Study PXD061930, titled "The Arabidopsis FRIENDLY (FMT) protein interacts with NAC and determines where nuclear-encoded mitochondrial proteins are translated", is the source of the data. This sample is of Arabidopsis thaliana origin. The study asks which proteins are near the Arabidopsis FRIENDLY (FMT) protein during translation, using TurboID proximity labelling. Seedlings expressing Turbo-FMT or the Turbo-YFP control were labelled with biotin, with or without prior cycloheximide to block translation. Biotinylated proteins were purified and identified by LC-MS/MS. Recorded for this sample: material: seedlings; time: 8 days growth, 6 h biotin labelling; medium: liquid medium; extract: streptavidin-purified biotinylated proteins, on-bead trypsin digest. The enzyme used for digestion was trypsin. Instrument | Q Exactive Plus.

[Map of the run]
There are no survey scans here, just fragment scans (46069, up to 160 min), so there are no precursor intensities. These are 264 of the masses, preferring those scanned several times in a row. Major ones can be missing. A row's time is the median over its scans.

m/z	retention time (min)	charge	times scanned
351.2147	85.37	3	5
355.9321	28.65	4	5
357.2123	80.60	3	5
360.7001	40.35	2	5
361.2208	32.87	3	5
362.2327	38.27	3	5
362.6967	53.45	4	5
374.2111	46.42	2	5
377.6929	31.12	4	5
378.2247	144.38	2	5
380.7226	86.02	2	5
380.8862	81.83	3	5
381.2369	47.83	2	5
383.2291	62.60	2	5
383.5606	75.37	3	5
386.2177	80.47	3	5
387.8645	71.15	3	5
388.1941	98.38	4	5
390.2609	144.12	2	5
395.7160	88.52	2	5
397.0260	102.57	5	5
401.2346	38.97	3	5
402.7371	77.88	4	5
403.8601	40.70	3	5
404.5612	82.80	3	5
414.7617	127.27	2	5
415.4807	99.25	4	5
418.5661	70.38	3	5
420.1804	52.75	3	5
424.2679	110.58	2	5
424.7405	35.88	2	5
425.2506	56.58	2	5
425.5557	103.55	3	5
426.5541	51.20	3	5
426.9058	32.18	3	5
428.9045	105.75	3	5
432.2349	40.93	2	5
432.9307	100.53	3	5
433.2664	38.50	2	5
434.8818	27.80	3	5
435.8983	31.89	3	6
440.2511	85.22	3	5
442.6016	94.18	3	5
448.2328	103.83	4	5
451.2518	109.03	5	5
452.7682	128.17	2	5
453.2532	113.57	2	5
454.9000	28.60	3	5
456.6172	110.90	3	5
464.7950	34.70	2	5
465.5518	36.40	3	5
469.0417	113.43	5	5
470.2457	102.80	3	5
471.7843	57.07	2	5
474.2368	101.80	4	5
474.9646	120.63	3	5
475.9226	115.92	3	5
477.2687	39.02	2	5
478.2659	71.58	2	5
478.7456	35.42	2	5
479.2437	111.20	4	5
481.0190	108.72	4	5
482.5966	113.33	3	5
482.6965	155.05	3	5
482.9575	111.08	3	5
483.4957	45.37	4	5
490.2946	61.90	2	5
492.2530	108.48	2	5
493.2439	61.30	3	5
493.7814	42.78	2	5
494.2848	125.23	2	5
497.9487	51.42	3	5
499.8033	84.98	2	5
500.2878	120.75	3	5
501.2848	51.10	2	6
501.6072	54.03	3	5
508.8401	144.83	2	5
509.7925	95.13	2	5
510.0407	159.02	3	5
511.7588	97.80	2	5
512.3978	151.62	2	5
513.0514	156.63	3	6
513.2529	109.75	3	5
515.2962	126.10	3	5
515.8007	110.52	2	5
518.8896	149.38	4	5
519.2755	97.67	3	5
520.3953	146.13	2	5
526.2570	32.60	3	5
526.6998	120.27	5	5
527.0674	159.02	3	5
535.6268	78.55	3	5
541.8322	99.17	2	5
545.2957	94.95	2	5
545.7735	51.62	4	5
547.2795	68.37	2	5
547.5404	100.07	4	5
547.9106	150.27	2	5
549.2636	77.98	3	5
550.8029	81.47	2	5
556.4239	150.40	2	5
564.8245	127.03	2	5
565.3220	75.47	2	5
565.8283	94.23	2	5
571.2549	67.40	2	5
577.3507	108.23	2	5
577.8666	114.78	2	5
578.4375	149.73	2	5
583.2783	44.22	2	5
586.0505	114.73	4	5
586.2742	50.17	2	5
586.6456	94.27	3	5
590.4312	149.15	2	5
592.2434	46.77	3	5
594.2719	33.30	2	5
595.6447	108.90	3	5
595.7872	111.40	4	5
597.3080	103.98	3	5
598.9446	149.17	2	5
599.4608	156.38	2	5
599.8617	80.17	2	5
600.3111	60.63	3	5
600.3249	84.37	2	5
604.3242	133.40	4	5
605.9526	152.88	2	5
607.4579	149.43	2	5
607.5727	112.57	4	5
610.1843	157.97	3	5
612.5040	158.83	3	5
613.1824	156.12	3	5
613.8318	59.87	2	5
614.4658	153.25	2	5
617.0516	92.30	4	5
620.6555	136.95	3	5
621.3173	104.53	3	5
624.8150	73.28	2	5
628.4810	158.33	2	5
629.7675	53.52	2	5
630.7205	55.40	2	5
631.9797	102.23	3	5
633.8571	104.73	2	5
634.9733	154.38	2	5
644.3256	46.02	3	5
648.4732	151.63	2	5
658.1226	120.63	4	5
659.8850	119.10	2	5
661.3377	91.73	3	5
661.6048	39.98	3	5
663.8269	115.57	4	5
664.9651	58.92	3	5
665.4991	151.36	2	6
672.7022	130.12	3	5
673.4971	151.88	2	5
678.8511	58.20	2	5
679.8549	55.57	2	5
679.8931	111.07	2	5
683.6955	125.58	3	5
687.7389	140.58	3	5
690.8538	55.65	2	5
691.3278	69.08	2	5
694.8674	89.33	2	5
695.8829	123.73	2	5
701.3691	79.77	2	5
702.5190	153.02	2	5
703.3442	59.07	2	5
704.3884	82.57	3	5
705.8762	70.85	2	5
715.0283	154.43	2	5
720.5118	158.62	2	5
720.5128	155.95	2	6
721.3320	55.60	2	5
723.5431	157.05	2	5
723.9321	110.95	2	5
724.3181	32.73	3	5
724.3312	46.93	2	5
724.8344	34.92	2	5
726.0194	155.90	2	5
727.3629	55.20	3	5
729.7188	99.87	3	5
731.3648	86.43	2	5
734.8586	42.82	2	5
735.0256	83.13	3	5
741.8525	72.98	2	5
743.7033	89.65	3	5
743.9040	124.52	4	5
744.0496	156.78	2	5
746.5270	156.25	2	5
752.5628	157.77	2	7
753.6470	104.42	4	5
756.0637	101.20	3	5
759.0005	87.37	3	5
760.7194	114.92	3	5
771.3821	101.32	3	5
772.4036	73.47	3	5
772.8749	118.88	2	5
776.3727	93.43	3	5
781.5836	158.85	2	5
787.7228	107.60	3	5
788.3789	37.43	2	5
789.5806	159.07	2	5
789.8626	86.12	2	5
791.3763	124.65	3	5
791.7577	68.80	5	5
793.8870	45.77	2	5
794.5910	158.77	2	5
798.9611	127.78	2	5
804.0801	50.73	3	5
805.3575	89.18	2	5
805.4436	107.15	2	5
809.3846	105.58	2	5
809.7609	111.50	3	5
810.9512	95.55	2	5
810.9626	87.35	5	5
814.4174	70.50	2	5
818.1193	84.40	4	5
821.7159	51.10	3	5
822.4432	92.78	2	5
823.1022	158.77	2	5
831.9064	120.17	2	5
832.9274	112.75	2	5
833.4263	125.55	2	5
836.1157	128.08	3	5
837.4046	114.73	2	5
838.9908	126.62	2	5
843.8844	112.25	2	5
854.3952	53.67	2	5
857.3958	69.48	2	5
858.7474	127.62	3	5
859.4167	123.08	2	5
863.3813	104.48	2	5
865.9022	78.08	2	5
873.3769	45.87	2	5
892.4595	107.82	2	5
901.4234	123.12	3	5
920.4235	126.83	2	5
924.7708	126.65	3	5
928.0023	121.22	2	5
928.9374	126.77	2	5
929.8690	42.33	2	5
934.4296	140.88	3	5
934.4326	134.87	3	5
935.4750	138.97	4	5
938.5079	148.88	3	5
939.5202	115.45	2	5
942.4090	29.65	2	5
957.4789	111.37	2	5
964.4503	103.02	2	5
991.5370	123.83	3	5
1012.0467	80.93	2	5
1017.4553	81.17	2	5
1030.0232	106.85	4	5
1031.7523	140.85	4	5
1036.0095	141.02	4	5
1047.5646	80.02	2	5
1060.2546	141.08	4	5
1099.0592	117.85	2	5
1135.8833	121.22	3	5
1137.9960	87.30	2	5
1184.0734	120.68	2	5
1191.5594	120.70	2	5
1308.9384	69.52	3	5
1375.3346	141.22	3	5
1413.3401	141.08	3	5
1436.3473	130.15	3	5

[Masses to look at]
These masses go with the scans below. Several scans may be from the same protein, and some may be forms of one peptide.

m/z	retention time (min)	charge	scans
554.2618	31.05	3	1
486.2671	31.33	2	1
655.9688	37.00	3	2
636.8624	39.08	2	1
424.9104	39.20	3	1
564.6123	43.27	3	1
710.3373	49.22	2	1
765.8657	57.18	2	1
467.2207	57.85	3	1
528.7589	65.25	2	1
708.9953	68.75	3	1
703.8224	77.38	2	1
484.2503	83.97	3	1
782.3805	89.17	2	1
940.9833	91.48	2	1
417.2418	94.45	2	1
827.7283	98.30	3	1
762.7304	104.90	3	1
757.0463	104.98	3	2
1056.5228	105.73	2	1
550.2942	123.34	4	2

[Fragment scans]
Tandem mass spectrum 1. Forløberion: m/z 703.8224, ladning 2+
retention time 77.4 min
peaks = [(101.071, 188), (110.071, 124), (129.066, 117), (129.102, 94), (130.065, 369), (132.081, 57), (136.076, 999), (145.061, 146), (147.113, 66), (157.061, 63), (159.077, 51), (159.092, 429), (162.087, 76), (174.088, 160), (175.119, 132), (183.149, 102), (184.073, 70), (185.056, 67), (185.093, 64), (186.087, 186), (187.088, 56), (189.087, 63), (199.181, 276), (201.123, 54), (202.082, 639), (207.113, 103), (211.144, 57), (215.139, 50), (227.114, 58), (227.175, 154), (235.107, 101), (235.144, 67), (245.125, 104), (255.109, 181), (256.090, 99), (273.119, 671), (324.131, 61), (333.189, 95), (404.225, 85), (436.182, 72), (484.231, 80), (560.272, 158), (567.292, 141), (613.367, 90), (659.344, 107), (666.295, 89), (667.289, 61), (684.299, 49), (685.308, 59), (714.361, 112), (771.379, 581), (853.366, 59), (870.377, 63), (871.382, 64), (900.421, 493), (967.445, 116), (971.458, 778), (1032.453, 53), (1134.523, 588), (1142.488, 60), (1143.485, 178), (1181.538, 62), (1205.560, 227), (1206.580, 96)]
Peak assignments: 175.119 [y1 +R]; 333.189 [y3 +GT]; 404.225 [y4 +A]; 567.292 [y5 +Y]; 714.361 [y6 +F]; 771.379 [y7 +G]; 900.421 [y8 +E]; 971.458 [y9 +A]; 1134.523 [y10 +Y]; 1205.560 [y11 +A]; 202.082 [b2 +NS]; 273.119 [b3 +A]; 436.182 [b4 +Y]; 184.073 [b2-H2O]; 185.056 [b2-NH3]; 255.109 [b3-H2O]; 256.090 [b3-NH3]; 174.088 [a2]; 245.125 [a3]; 101.071 [internal AG-CO]; 129.066 [internal AG]; 159.077 [internal SA]; 207.113 [internal AY-CO]; 235.107 [internal AY]; 136.076 [imm Y]
Proposed peptide: NSAYAEGFYAGTR
How sure: 0.99
Protein: T12C22.11 protein (T12C22.11, Q9LPE7)

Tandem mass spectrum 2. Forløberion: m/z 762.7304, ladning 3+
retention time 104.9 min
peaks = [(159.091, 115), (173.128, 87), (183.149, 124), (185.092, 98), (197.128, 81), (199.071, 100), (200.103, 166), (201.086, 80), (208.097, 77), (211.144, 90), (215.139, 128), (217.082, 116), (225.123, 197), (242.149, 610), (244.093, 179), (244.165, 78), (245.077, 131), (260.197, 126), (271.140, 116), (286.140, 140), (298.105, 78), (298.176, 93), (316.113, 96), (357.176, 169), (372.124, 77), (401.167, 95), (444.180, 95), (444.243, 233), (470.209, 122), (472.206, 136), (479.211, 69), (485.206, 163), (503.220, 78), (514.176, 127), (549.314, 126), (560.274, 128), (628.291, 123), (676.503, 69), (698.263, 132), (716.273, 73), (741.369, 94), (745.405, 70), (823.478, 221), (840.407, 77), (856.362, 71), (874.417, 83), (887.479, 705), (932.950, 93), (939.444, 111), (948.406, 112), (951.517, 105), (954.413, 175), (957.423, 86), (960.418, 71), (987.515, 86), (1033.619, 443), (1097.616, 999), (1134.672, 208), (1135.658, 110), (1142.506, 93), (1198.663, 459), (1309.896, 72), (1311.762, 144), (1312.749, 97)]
Peak assignments: 260.197 [y2 +IK]; 887.479 [y7]; 444.243 [y7 2+]; 1097.616 [y9 +PL]; 549.314 [y9 2+]; 1198.663 [y10 +T]; 242.149 [b2 +IQ]; 357.176 [b3 +D]; 823.478 [y7-CH4SO]; 1033.619 [y9-CH4SO]; 1134.672 [y10-CH4SO]; 225.123 [b2-NH3]; 856.362 [b8-H2O]; 957.423 [b9-H2O]; 298.105 [internal DEA-H2O]; 316.113 [internal DEA]; 628.291 [internal PHM[Oxidation]FV]; 741.369 [internal PHM[Oxidation]FVI]
Proposed peptide: IQDEASETTITPLPHM[Oxidation]FVIK
How sure: 0.90
Protein: Succinate dehydrogenase [ubiquinone] iron-sulfur subunit 1, mitochondrial (SDH2-1, Q8LBZ7)

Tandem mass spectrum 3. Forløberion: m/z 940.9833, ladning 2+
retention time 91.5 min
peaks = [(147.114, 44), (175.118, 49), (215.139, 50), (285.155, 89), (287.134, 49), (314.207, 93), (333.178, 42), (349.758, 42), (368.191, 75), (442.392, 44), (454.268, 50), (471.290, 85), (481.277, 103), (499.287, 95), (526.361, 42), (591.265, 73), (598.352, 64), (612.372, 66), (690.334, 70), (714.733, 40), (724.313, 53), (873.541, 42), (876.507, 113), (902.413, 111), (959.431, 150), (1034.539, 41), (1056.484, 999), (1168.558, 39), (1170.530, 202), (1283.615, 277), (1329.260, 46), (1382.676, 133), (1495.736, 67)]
Peak assignments: 147.114 [y1 +K]; 333.178 [y3 +GE]; 591.265 [y5 +EE]; 690.334 [y6 +V]; 902.413 [y8 +PD]; 959.431 [y9 +G]; 1056.484 [y10 +P]; 1170.530 [y11 +N]; 1283.615 [y12 +L]; 1382.676 [y13 +V]; 1495.736 [y14 +L]; 285.155 [b3 +VGQ]; 499.287 [b5 +TL]; 598.352 [b6 +V]; 368.191 [b4-H2O]; 481.277 [b5-H2O]; 471.290 [a5]; 215.139 [internal TL]; 287.134 [internal GQT]; 314.207 [internal TLV]
Proposed peptide: VGQTLVLNPGPDVEEGEK
How sure: 0.99
Protein: F15O4.11 (Q9LQH4)

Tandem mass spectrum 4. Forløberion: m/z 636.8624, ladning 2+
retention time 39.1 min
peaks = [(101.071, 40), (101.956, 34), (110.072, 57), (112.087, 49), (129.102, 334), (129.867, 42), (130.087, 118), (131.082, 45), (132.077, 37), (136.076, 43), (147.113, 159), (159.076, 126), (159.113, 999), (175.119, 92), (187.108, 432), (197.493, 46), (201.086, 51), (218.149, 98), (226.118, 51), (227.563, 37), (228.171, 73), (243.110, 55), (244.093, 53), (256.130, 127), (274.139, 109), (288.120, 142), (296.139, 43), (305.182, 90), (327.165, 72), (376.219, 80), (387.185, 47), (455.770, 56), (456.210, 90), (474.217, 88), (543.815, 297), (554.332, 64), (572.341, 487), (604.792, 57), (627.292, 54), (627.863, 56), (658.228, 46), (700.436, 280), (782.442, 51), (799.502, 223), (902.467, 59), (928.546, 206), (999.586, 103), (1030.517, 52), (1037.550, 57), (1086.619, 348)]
Peak assignments: 147.113 [y1 +K]; 218.149 [y2 +A]; 305.182 [y3 +S]; 376.219 [y4 +A]; 572.341 [y6 +PV]; 700.436 [y7 +K]; 799.502 [y8 +V]; 928.546 [y9 +E]; 999.586 [y10 +A]; 1086.619 [y11 +S]; 543.815 [y11 2+]; 187.108 [b2 +SV]; 274.139 [b3 +S]; 474.217 [b5 +AE]; 129.102 [y1-H2O]; 130.087 [y1-NH3]; 554.332 [y6-H2O]; 455.770 [y9-H2O 2+]; 256.130 [b3-H2O]; 327.165 [b4-H2O]; 456.210 [b5-H2O]; 159.113 [a2]; 627.863 [precursor-H2O 2+]; 131.082 [internal SA-CO]; 159.076 [internal SA]; 201.086 [internal AE]; 228.171 [internal VK]; 288.120 [internal SAE]; 387.185 [internal VSAE]
Proposed peptide: SVSAEVKPVASAK
How sure: 0.99
Protein: T12C22.11 protein (T12C22.11, Q9LPE7)

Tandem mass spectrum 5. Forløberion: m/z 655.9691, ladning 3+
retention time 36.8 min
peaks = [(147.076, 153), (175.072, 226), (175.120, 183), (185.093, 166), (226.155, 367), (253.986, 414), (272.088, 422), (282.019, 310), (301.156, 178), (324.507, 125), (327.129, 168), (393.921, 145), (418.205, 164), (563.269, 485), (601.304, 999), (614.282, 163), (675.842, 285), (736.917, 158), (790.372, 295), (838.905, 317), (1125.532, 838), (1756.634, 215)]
Peak assignments: 175.120 [y1 +R]; 601.304 [y5]; 301.156 [y5 2+]; 1125.532 [y10]; 563.269 [y10 2+]; 675.842 [y12 2+ +PK]; 790.372 [y14 2+ +DN]; 838.905 [y15 2+ +P]; 175.072 [b2 +SS]; 272.088 [b3-H2O]; 147.076 [a2]; 226.155 [internal PK]; 327.129 [internal PDN]
Proposed peptide: SSDPDNPKPPQSDPQSNR
How sure: 0.90
Protein: Putative E3 ubiquitin-protein ligase RF4 (RF4, Q9ZVT8)

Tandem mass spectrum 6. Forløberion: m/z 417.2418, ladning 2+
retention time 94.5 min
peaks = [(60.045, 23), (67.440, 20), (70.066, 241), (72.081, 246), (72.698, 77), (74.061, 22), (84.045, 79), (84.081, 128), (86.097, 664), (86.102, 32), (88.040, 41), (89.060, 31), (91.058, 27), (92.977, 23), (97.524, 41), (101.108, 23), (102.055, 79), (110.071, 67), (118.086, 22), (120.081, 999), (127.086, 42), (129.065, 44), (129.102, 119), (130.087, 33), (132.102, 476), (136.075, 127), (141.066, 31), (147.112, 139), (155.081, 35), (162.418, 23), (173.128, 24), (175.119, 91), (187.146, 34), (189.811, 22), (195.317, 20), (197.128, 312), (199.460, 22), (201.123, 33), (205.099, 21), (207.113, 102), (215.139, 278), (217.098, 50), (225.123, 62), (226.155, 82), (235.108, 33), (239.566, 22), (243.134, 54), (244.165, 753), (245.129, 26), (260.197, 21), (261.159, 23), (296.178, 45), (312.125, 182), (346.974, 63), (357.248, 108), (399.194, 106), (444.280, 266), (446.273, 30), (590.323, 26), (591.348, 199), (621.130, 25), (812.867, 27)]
Peak assignments: 147.112 [y1 +K]; 244.165 [y2 +P]; 357.248 [y3 +L]; 444.280 [y4 +S]; 591.348 [y5 +F]; 296.178 [y5 2+]; 243.134 [b2 +EL]; 590.323 [b5 +FSL]; 129.102 [y1-H2O]; 130.087 [y1-NH3]; 226.155 [y2-H2O]; 225.123 [b2-H2O]; 102.055 [a1]; 215.139 [a2]; 173.128 [internal SL-CO]; 201.123 [internal SL]; 207.113 [internal FS-CO]; 217.098 [internal FS-H2O]; 235.108 [internal FS]; 261.159 [internal LF]; 60.045 [imm S]; 70.066 [imm P]; 84.045 [imm E-H2O]; 84.081 [imm K-NH3]; 86.097 [imm L/I]; 101.108 [imm K]; 120.081 [imm F]
Proposed peptide: ELFSLPK
How sure: 0.99
Protein: Protein CHROMATIN REMODELING 24 (CHR24, Q8W103)

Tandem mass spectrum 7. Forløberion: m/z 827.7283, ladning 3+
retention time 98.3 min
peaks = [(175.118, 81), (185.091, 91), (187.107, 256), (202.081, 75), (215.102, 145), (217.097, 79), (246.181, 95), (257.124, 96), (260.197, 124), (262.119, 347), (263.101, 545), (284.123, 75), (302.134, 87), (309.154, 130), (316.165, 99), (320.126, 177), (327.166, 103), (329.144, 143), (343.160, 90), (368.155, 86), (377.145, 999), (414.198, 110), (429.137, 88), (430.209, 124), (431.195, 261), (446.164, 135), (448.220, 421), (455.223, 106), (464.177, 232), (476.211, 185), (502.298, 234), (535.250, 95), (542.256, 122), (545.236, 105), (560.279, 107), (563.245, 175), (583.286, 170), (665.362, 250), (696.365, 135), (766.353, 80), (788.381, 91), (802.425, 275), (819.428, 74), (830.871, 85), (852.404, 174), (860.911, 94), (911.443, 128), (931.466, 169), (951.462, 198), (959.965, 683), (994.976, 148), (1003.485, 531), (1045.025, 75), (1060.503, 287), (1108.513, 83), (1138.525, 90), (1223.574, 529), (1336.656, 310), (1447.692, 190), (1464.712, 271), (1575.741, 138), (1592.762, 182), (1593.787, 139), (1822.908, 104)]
Peak assignments: 260.197 [y2 +IK]; 502.298 [y4 +NQ]; 665.362 [y5 +Y]; 802.425 [y6 +H]; 931.466 [y7 +E]; 1060.503 [y8 +E]; 1223.574 [y9 +Y]; 1336.656 [y10 +L]; 1464.712 [y11 +Q]; 1592.762 [y12 +Q]; 860.911 [y13 2+ +Q]; 911.443 [y14 2+ +T]; 959.965 [y15 2+ +P]; 1003.485 [y16 2+ +S]; 262.119 [b3 +GGF]; 377.145 [b4 +D]; 476.211 [b5 +V]; 563.245 [b6 +S]; 1447.692 [y11-NH3]; 1575.741 [y12-NH3]; 788.381 [y12-NH3 2+]; 852.404 [y13-NH3 2+]; 951.462 [y15-NH3 2+]; 994.976 [y16-NH3 2+]; 545.236 [b6-H2O]; 448.220 [a5]; 535.250 [a6]; 185.091 [internal SP]; 187.107 [internal VS]; 215.102 [internal DV]; 257.124 [internal QQ]; 263.101 [internal FD]; 284.123 [internal DVS-H2O]; 302.134 [internal DVS]; 309.154 [internal PTQ-H2O]; 320.126 [internal GFD]; 327.166 [internal PTQ]; 414.198 [internal SPTQ]; 455.223 [internal PTQQ]; 583.286 [internal PTQQQ]; 696.365 [internal PTQQQL]
Proposed peptide: GGFDVSPTQQQLYEEHYNQIK
How sure: 0.99
Protein: Protein CHROMATIN REMODELING 24 (CHR24, Q8W103)

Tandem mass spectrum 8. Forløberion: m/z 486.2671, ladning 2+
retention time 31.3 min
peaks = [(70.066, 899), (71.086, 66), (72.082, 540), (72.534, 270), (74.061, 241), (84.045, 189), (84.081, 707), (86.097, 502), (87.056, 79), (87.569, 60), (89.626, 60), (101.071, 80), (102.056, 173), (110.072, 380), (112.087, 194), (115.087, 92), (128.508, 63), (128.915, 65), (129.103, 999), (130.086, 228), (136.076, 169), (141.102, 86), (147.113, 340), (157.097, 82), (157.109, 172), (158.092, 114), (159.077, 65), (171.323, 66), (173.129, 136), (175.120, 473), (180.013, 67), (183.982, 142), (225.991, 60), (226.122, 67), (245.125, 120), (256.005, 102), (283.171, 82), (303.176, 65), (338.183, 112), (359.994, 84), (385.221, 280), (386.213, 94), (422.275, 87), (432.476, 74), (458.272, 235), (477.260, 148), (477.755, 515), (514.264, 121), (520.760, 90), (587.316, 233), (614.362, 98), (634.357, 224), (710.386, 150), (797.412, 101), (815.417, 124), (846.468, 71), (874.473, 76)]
Peak assignments: 175.120 [y1 +R]; 458.272 [y4 +PVS]; 587.316 [y5 +E]; 815.417 [y7 +ID]; 385.221 [b3 +RID]; 514.264 [b4 +E]; 710.386 [b6 +PV]; 797.412 [b7 +S]; 157.109 [y1-H2O]; 158.092 [y1-NH3]; 245.125 [y2-NH3]; 477.260 [precursor-H2O 2+]; 477.755 [precursor-NH3 2+]; 70.066 [imm P]; 72.082 [imm V]; 84.045 [imm E-H2O]; 86.097 [imm L/I]; 102.056 [imm E]; 112.087 [imm R-NH3]
Proposed peptide: RIDEPVSR
How sure: 0.99
Protein: hypothetical protein (At2g30710, A0A178VNP5)

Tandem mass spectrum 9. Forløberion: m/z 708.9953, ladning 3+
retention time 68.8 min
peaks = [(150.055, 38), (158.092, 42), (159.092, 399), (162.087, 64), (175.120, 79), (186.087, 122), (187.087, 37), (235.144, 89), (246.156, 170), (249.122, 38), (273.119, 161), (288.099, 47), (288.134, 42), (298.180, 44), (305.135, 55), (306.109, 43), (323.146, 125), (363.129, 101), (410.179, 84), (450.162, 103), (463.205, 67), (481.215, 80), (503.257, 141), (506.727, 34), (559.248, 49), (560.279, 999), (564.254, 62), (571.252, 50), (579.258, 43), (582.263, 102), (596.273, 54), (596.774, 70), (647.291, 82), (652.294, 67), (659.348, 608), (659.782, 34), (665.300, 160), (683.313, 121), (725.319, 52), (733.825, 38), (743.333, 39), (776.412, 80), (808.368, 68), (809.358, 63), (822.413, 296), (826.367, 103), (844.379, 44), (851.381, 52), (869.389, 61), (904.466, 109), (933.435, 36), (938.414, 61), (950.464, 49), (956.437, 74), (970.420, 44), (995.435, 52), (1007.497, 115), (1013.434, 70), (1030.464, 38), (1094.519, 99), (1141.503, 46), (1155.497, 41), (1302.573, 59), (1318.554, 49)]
Peak assignments: nothing assigned
Proposed peptide: none found

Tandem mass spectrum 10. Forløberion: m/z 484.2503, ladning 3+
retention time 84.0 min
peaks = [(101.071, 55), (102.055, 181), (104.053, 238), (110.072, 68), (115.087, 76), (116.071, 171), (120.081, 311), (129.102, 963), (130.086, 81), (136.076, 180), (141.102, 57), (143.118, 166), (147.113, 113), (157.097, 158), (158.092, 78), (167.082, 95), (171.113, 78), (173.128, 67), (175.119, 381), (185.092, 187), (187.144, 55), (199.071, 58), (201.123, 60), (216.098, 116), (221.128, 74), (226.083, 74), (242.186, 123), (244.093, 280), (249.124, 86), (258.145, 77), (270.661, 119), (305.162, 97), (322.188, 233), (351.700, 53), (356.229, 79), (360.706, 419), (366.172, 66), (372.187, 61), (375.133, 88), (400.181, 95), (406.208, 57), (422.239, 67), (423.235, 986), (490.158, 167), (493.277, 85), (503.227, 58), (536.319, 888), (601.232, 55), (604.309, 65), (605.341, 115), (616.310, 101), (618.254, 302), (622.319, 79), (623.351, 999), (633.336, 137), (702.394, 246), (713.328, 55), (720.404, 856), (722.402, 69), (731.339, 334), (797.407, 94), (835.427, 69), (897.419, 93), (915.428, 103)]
Peak assignments: 175.119 [y1 +R]; 322.188 [y2 +F]; 423.235 [y3 +T]; 536.319 [y4 +L]; 623.351 [y5 +S]; 720.404 [y6 +P]; 360.706 [y6 2+]; 835.427 [y7 +D]; 242.186 [b2 +IK]; 356.229 [b3 +N]; 616.310 [b5 +EM]; 731.339 [b6 +D]; 366.172 [b6 2+]; 915.428 [b8 +PS]; 158.092 [y1-NH3]; 305.162 [y2-NH3]; 406.208 [y3-NH3]; 605.341 [y5-H2O]; 702.394 [y6-H2O]; 351.700 [y6-H2O 2+]; 713.328 [b6-H2O]; 897.419 [b8-H2O]; 157.097 [internal PS-CO]; 167.082 [internal PS-H2O]; 173.128 [internal SL-CO]; 185.092 [internal PS]; 201.123 [internal SL]; 216.098 [internal NE-CO]; 221.128 [internal TF-CO]; 226.083 [internal NE-H2O]; 244.093 [internal NE]; 249.124 [internal TF]; 372.187 [internal KNE]; 375.133 [internal NEM]; 490.158 [internal NEMD]; 503.227 [internal KNEM]; 102.055 [imm E]; 104.053 [imm M]; 120.081 [imm F]
Proposed peptide: IKNEMDPSLTFR
How sure: 0.95
Protein: Succinate dehydrogenase [ubiquinone] iron-sulfur subunit 1, mitochondrial (SDH2-1, Q8LBZ7) (or a close relative)

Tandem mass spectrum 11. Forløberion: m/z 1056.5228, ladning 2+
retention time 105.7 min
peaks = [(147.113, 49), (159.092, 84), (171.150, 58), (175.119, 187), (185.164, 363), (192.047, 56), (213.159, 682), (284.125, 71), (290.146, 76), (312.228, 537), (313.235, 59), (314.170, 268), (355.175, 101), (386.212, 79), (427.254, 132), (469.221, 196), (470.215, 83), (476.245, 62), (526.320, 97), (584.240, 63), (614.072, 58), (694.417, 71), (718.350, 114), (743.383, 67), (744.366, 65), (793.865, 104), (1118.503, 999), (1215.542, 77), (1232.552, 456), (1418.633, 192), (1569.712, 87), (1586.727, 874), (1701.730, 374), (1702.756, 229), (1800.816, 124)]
Peak assignments: 175.119 [y1 +R]; 290.146 [y2 +D]; 476.245 [y4 +SV]; 718.350 [y6 +NQ]; 1118.503 [y10]; 1232.552 [y11 +N]; 1418.633 [y12 +W]; 1586.727 [y14 +PA]; 793.865 [y14 2+]; 1701.730 [y15 +D]; 1800.816 [y16 +V]; 213.159 [b2 +VI]; 312.228 [b3 +V]; 526.320 [b5 +VD]; 694.417 [b7 +PA]; 1569.712 [y14-NH3]; 185.164 [a2]; 284.125 [internal DPA]; 314.170 [internal VVD]; 355.175 [internal PAW]; 427.254 [internal IVVD]; 469.221 [internal PAWN]; 159.092 [imm W]
Proposed peptide: VIVVDPAWNPSTDNQSVDR
How sure: 0.99
Protein: Protein CHROMATIN REMODELING 24 (CHR24, Q8W103)

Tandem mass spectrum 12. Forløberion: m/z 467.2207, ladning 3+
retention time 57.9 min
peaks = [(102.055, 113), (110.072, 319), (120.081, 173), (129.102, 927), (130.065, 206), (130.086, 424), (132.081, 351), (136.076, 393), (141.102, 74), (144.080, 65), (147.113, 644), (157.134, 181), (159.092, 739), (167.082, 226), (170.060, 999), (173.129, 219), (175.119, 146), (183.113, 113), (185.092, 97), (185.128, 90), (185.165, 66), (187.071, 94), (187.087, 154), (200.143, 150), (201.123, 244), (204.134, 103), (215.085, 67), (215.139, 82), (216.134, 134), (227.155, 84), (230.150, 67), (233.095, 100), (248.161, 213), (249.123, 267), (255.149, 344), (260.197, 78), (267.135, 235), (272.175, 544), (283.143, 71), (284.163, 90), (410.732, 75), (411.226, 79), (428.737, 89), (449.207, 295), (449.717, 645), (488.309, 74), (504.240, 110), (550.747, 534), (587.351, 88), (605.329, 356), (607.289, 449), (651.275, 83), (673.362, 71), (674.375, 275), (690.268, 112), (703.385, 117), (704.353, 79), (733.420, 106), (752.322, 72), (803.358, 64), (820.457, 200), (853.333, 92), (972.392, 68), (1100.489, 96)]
Peak assignments: 147.113 [y1 +K]; 248.161 [y2 +T]; 411.226 [y3 +Y]; 449.717 [y7 2+]; 1100.489 [y9 +SD]; 550.747 [y9 2+]; 607.289 [y10 2+ +I]; 129.102 [y1-H2O]; 130.086 [y1-NH3]; 230.150 [y2-H2O]; 272.175 [a2]; 102.055 [imm E]; 136.076 [imm Y]; 159.092 [imm W]
Proposed peptide: WISDSRDEYTK
How sure: 0.99
Protein: Succinate dehydrogenase [ubiquinone] iron-sulfur subunit 1, mitochondrial (SDH2-1, Q8LBZ7) (or a close relative)

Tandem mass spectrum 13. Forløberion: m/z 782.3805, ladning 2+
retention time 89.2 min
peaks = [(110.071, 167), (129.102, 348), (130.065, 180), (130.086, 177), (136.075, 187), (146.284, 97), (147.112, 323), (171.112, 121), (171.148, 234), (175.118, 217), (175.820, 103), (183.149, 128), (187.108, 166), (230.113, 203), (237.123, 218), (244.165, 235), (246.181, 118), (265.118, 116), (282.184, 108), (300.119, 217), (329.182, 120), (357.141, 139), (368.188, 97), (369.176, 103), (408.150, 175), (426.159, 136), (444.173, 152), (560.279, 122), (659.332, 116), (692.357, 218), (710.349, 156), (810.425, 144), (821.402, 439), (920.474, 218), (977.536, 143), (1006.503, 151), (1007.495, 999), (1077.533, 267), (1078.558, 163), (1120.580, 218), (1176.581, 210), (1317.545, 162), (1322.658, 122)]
Peak assignments: 175.118 [y1 +R]; 692.357 [y6]; 821.402 [y7 +E]; 920.474 [y8 +V]; 1007.495 [y9 +S]; 1120.580 [y10 +I]; 1322.658 [y12 +SD]; 710.349 [y13 2+ +P]; 444.173 [b5]; 426.159 [b5-H2O]; 300.119 [internal PSD]; 357.141 [internal GPSD]
Proposed peptide: SGPSDISVEELSSTR
How sure: 0.99
Protein: F15O4.11 (Q9LQH4)

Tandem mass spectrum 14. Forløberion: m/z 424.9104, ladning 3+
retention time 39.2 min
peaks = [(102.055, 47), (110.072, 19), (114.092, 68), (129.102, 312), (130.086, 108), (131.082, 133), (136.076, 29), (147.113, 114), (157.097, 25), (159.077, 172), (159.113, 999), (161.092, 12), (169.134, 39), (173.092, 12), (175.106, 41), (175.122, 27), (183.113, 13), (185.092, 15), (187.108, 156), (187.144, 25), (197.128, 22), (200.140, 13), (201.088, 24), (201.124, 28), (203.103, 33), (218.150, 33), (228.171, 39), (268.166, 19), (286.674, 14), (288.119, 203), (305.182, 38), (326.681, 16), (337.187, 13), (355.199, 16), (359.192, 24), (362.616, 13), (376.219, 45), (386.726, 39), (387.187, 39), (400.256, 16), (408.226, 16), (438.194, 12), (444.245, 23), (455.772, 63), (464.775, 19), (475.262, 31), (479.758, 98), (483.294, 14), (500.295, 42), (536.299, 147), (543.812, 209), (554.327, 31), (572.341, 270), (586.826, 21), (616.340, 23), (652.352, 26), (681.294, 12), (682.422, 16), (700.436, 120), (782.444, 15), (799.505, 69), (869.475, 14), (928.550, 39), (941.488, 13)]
Same neutral mass as scan 4, in a different charge state and at about the same time. The peaks in common include scan 4's y2, y3, y4, y6, y7, y8, y9 and y11 2+.
Peak assignments: 147.113 [y1 +K]; 218.150 [y2 +A]; 305.182 [y3 +S]; 376.219 [y4 +A]; 572.341 [y6 +PV]; 286.674 [y6 2+]; 700.436 [y7 +K]; 799.505 [y8 +V]; 400.256 [y8 2+]; 928.550 [y9 +E]; 464.775 [y9 2+]; 500.295 [y10 2+ +A]; 543.812 [y11 2+ +S]; 187.108 [b2 +SV]; 129.102 [y1-H2O]; 130.086 [y1-NH3]; 200.140 [y2-H2O]; 201.124 [y2-NH3]; 359.192 [y4-NH3]; 554.327 [y6-H2O]; 682.422 [y7-H2O]; 455.772 [y9-H2O 2+]; 159.113 [a2]; 131.082 [internal SA-CO]; 159.077 [internal SA]; 169.134 [internal PV-CO]; 173.092 [internal AE-CO]; 197.128 [internal PV]; 201.088 [internal AE]; 228.171 [internal VK]; 268.166 [internal PVA]; 288.119 [internal SAE]; 355.199 [internal PVAS]; 387.187 [internal VSAE]; 102.055 [imm E]
Proposed peptide: SVSAEVKPVASAK
How sure: 0.99
Protein: T12C22.11 protein (T12C22.11, Q9LPE7)

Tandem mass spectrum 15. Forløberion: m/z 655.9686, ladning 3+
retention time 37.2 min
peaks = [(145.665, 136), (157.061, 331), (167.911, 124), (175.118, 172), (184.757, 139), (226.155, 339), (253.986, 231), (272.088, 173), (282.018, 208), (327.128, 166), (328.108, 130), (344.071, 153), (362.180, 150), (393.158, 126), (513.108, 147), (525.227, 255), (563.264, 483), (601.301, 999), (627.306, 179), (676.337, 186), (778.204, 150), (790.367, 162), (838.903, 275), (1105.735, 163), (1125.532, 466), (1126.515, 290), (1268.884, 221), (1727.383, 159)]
Same precursor as scan 5 and at about the same time. Recurring here: scan 5's y1, y5, y10, y10 2+, y14 2+ and y15 2+.
Peak assignments: 175.118 [y1 +R]; 601.301 [y5]; 1125.532 [y10]; 563.264 [y10 2+]; 627.306 [y11 2+ +K]; 790.367 [y14 2+ +DNP]; 838.903 [y15 2+ +P]; 157.061 [b2-H2O]; 272.088 [b3-H2O]; 226.155 [internal PK]; 327.128 [internal PDN]; 525.227 [internal PPQSD]
Proposed peptide: SSDPDNPKPPQSDPQSNR
How sure: 0.90
Protein: Putative E3 ubiquitin-protein ligase RF4 (RF4, Q9ZVT8)

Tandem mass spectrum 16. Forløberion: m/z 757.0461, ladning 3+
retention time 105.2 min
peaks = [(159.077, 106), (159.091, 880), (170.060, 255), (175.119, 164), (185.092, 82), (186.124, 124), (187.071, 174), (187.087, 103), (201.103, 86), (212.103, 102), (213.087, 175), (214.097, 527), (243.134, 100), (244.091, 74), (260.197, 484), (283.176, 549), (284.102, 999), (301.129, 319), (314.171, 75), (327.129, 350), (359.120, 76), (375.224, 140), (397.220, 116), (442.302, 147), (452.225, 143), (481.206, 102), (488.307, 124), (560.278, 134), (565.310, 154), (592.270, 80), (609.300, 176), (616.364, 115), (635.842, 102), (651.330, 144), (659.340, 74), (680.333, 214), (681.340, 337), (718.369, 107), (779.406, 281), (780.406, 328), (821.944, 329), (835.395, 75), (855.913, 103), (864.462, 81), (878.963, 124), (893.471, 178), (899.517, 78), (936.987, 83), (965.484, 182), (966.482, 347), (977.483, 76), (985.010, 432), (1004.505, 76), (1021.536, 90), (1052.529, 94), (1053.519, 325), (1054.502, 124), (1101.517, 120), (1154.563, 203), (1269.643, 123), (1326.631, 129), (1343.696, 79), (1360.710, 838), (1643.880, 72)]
Peak assignments: 260.197 [y2 +LK]; 375.224 [y3 +D]; 488.307 [y4 +I]; 616.364 [y5 +Q]; 893.471 [y7 +NY]; 1021.536 [y8 +Q]; 1360.710 [y11 +PEL]; 821.944 [y14 2+ +PGK]; 878.963 [y15 2+ +N]; 985.010 [y17 2+ +PD]; 301.129 [b2 +WN]; 1004.505 [y8-NH3]; 284.102 [b2-NH3]; 185.092 [internal PD-CO]; 186.124 [internal GK]; 212.103 [internal NP]; 213.087 [internal PD]; 243.134 [internal EL]; 283.176 [internal PGK]; 327.129 [internal NPD]; 397.220 [internal NPGK]; 481.206 [internal PDNPG]; 609.300 [internal PDNPGK]; 159.091 [imm W]
Proposed peptide: WNPDNPGKPELQNYQIDLK
How sure: 0.99
Protein: Succinate dehydrogenase [ubiquinone] iron-sulfur subunit 1, mitochondrial (SDH2-1, Q8LBZ7)

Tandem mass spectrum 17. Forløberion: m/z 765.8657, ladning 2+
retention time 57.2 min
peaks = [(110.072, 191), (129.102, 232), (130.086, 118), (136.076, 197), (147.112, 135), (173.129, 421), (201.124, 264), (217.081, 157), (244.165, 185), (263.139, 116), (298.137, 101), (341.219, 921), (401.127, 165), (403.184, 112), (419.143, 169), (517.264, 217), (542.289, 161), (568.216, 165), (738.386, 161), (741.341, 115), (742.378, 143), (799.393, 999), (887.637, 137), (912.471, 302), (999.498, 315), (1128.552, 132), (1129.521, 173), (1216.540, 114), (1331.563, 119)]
Peak assignments: 147.112 [y1 +K]; 244.165 [y2 +P]; 341.219 [y3 +P]; 542.289 [y5 +SN]; 742.378 [y7 +AE]; 799.393 [y8 +G]; 912.471 [y9 +L]; 999.498 [y10 +S]; 1128.552 [y11 +E]; 201.124 [b2 +LS]; 403.184 [b4 +DS]; 129.102 [y1-H2O]; 130.086 [y1-NH3]; 298.137 [b3-H2O]; 173.129 [a2]; 217.081 [internal SE]; 419.143 [internal SDSE]
Proposed peptide: LSDSESLGAESNPPK
How sure: 0.99
Protein: Putative E3 ubiquitin-protein ligase RF4 (RF4, Q9ZVT8)

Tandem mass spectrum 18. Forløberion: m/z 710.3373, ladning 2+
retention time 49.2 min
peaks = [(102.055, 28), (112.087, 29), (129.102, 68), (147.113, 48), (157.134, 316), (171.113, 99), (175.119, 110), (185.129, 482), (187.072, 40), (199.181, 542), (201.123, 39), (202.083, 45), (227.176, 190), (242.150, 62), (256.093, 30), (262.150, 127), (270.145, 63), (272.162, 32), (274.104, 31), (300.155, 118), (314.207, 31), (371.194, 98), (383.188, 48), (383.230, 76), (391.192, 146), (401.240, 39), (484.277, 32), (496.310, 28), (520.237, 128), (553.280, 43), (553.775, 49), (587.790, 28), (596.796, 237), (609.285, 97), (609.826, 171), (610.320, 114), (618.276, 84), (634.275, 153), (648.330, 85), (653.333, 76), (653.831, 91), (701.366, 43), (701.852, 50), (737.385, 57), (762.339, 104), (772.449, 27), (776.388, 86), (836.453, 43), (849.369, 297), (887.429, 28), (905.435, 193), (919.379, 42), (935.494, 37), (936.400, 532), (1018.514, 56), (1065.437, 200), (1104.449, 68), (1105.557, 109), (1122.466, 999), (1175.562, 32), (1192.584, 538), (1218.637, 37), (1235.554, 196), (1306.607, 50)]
Peak assignments: 175.119 [y1 +R]; 391.192 [y3 +SE]; 520.237 [y4 +E]; 634.275 [y5 +N]; 762.339 [y6 +Q]; 849.369 [y7 +S]; 936.400 [y8 +S]; 1065.437 [y9 +E]; 1122.466 [y10 +G]; 1235.554 [y11 +I]; 618.276 [y11 2+]; 185.129 [b2 +LA]; 484.277 [b5 +IGE]; 919.379 [y8-NH3]; 1104.449 [y10-H2O]; 157.134 [a2]; 171.113 [internal IG]; 187.072 [internal GE]; 242.150 [internal AIG]; 256.093 [internal GES-H2O]; 274.104 [internal GES]; 300.155 [internal IGE]; 371.194 [internal AIGE]; 102.055 [imm E]; 112.087 [imm R-NH3]
Proposed peptide: LAIGESSQNESER
How sure: 0.99
Protein: bZIP transcription factor 29 (BZIP29, Q8H1F0)
Probable second peptide in the scan: IISSIEQKEESR (2+, m/z 709.88): 227.176 [b2]; 262.150 [y2]; 314.207 [b3]; 401.240 [b4]; 648.330 [y5]; 776.388 [y6]; 905.435 [y7]; 1018.514 [y8]; 1192.584 [y10]

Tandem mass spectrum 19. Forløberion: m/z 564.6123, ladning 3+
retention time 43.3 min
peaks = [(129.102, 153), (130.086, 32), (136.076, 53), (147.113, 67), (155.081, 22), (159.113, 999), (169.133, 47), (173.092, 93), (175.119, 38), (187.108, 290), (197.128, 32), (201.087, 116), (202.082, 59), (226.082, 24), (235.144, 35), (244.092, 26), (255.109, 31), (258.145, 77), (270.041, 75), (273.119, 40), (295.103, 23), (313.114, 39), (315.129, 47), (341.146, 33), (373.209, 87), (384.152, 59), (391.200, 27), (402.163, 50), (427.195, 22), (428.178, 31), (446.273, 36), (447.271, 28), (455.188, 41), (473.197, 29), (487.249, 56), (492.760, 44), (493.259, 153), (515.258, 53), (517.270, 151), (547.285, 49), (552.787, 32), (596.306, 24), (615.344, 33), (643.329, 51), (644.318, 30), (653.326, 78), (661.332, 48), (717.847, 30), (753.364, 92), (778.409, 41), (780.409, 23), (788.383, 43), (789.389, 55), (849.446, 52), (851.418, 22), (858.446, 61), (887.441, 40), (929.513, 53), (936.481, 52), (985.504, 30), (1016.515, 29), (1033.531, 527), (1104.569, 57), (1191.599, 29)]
Peak assignments: 147.113 [y1 +K]; 373.209 [y3 +PE]; 487.249 [y4 +N]; 615.344 [y5 +K]; 778.409 [y6 +Y]; 849.446 [y7 +A]; 936.481 [y8 +S]; 1033.531 [y9 +P]; 517.270 [y9 2+]; 1104.569 [y10 +A]; 552.787 [y10 2+]; 1191.599 [y11 +S]; 596.306 [y11 2+]; 653.326 [y12 2+ +N]; 717.847 [y13 2+ +E]; 753.364 [y14 2+ +A]; 187.108 [b2 +SV]; 258.145 [b3 +A]; 129.102 [y1-H2O]; 130.086 [y1-NH3]; 644.318 [y12-H2O 2+]; 159.113 [a2]; 173.092 [internal AE-CO]; 201.087 [internal AE]; 202.082 [internal NS]; 226.082 [internal EN-H2O]; 244.092 [internal EN]; 255.109 [internal NSA-H2O]; 273.119 [internal NSA]; 315.129 [internal AEN]; 341.146 [internal NPE]; 402.163 [internal AENS]; 547.285 [internal PSAYK]; 661.332 [internal PSAYKN]; 136.076 [imm Y]
Proposed peptide: SVAENSAPSAYKNPEK
How sure: 0.99
Protein: T12C22.11 protein (T12C22.11, Q9LPE7)

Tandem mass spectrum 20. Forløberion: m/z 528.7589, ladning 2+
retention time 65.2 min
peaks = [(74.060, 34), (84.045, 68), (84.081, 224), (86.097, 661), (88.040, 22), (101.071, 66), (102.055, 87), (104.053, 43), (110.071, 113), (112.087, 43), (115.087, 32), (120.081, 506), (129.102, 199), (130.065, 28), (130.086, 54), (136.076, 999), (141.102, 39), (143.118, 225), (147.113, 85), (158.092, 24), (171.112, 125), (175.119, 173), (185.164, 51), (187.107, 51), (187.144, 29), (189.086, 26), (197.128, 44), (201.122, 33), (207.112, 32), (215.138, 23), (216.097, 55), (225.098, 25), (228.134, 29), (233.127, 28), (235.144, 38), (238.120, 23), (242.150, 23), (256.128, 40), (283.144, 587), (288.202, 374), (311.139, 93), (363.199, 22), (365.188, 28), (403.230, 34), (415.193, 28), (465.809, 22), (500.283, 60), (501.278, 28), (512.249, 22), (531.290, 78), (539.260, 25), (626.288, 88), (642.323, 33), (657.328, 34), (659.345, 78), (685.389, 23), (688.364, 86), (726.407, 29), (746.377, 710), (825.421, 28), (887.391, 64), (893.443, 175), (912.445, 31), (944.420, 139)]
Peak assignments: 175.119 [y1 +R]; 288.202 [y2 +L]; 403.230 [y3 +D]; 531.290 [y4 +Q]; 659.345 [y5 +Q]; 746.377 [y6 +S]; 893.443 [y7 +F]; 311.139 [b2 +YF]; 158.092 [y1-NH3]; 642.323 [y5-NH3]; 283.144 [a2]; 216.097 [internal SQ]; 84.045 [imm Q-NH3]; 86.097 [imm L/I]; 88.040 [imm D]; 101.071 [imm Q]; 112.087 [imm R-NH3]; 120.081 [imm F]; 136.076 [imm Y]
Proposed peptide: YFSQQDLR
How sure: 0.99
Protein: Protein CHROMATIN REMODELING 24 (CHR24, Q8W103)

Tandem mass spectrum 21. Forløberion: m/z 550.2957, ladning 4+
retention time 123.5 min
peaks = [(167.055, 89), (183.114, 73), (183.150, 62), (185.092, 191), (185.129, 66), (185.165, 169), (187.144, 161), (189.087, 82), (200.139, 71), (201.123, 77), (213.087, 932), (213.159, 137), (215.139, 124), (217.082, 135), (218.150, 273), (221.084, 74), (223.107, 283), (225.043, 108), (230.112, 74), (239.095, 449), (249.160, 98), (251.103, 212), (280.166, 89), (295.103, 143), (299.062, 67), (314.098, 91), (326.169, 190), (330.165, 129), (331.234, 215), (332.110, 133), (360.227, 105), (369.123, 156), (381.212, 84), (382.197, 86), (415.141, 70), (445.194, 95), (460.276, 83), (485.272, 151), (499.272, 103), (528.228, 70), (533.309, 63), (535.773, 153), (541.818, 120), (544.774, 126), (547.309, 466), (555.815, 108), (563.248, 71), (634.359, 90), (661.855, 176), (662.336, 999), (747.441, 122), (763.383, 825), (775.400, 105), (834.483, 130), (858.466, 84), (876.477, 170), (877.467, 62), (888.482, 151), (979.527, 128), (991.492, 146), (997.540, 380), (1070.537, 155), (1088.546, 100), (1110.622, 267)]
Peak assignments: 218.150 [y2 +AK]; 331.234 [y3 +L]; 460.276 [y4 +E]; 547.309 [y5 +S]; 662.336 [y6 +D]; 763.383 [y7 +T]; 382.197 [y7 2+]; 876.477 [y8 +L]; 991.492 [y9 +D]; 1088.546 [y10 +P]; 544.774 [y10 2+]; 533.309 [b4]; 634.359 [b5 +T]; 747.441 [b6 +L]; 834.483 [b7 +S]; 997.540 [b8 +Y]; 499.272 [b8 2+]; 1110.622 [b9 +L]; 555.815 [b9 2+]; 661.855 [b11 2+ +PD]; 200.139 [y2-H2O]; 201.123 [y2-NH3]; 858.466 [y8-H2O]; 1070.537 [y10-H2O]; 535.773 [y10-H2O 2+]; 979.527 [b8-H2O]; 185.092 [internal PD-CO]; 185.129 [internal LA]; 187.144 [internal TL-CO]; 189.087 [internal TD-CO]; 213.087 [internal PD]; 215.139 [internal TL]; 217.082 [internal TD]; 223.107 [internal SY-CO]; 251.103 [internal SY]; 314.098 [internal DSE-H2O]; 326.169 [internal LPD]; 330.165 [internal DLT]; 332.110 [internal DSE]; 445.194 [internal DLTD]
Proposed peptide: KKFETLSYLPDLTDSELAK
How sure: 0.99
Protein: Ribulose bisphosphate carboxylase small subunit 1A, chloroplastic (RBCS-1A, P10795)

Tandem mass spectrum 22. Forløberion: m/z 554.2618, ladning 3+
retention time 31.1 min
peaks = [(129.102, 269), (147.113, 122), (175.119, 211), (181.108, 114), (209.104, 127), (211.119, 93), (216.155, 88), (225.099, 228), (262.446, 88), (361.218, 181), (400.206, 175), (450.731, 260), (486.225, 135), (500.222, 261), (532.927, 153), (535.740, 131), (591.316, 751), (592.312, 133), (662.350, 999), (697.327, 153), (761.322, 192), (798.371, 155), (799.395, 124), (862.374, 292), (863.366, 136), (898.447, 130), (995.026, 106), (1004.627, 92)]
Peak assignments: 175.119 [y1 +R]; 361.218 [y3 +VS]; 591.316 [y5 +TE]; 662.350 [y6 +A]; 799.395 [y7 +H]; 400.206 [y7 2+]; 450.731 [y8 2+ +T]; 761.322 [b6]; 862.374 [b7 +T]; 500.222 [b8 2+ +H]; 535.740 [b9 2+ +A]; 697.327 [b6-CH4SO]; 798.371 [b7-CH4SO]; 532.927 [precursor-CH4SO 3+]; 181.108 [internal HA-CO]; 209.104 [internal HA]
Proposed peptide: M[Oxidation]RQEAETHATEVSR
How sure: 0.90
Protein: SH3 domain-containing protein 3 (SH3P3, Q8L7W0)

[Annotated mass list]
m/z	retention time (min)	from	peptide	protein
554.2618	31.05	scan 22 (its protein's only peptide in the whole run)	M[Oxidation]RQEAETHATEVSR	SH3P3 (rests on one peptide)
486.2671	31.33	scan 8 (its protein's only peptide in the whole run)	RIDEPVSR	hypothetical protein (A0A178VNP5) (rests on one peptide)
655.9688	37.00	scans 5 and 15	SSDPDNPKPPQSDPQSNR	RF4
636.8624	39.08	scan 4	SVSAEVKPVASAK	T12C22.11
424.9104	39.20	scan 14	SVSAEVKPVASAK	T12C22.11
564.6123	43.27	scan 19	SVAENSAPSAYKNPEK	T12C22.11
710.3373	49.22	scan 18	LAIGESSQNESER	BZIP29
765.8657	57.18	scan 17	LSDSESLGAESNPPK	RF4
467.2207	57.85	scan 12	WISDSRDEYTK	SDH2-1 (or a close relative)
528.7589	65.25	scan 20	YFSQQDLR	CHR24
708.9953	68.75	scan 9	unlabelled	-
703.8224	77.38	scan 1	NSAYAEGFYAGTR	T12C22.11
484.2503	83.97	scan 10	IKNEMDPSLTFR	SDH2-1 (or a close relative)
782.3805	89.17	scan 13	SGPSDISVEELSSTR	F15O4.11 (Q9LQH4)
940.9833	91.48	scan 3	VGQTLVLNPGPDVEEGEK	F15O4.11 (Q9LQH4)
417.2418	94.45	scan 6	ELFSLPK	CHR24
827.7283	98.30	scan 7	GGFDVSPTQQQLYEEHYNQIK	CHR24
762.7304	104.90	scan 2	IQDEASETTITPLPHM[Oxidation]FVIK	SDH2-1
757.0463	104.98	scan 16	WNPDNPGKPELQNYQIDLK	SDH2-1
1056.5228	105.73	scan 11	VIVVDPAWNPSTDNQSVDR	CHR24
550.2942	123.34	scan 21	KKFETLSYLPDLTDSELAK	RBCS-1A

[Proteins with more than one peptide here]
- Scans 1, 4, 14 and 19: 3 peptides of T12C22.11 protein (T12C22.11, Q9LPE7). These scans cover residues 138-150, 160-175 and 221-233 of its 1206 residues.
- Scans 2, 10, 12 and 16: 4 peptides of Succinate dehydrogenase [ubiquinone] iron-sulfur subunit 1, mitochondrial (SDH2-1, Q8LBZ7). These scans cover residues 57-75, 88-99, 126-145 and 226-236 of its 279 residues. 2 of the peptides could also come from a close relative.
- Scans 3 and 13: 2 peptides of F15O4.11 (Q9LQH4). These scans cover residues 206-223 and 836-850 of its 1465 residues.
- Scans 5, 15 and 17: 2 peptides of Putative E3 ubiquitin-protein ligase RF4 (RF4, Q9ZVT8). These scans cover residues 226-258 of its 823 residues.
- Scans 6, 7, 11 and 20: 4 peptides of Protein CHROMATIN REMODELING 24 (CHR24, Q8W103). These scans cover residues 822-840 and 888-923 of its 1090 residues.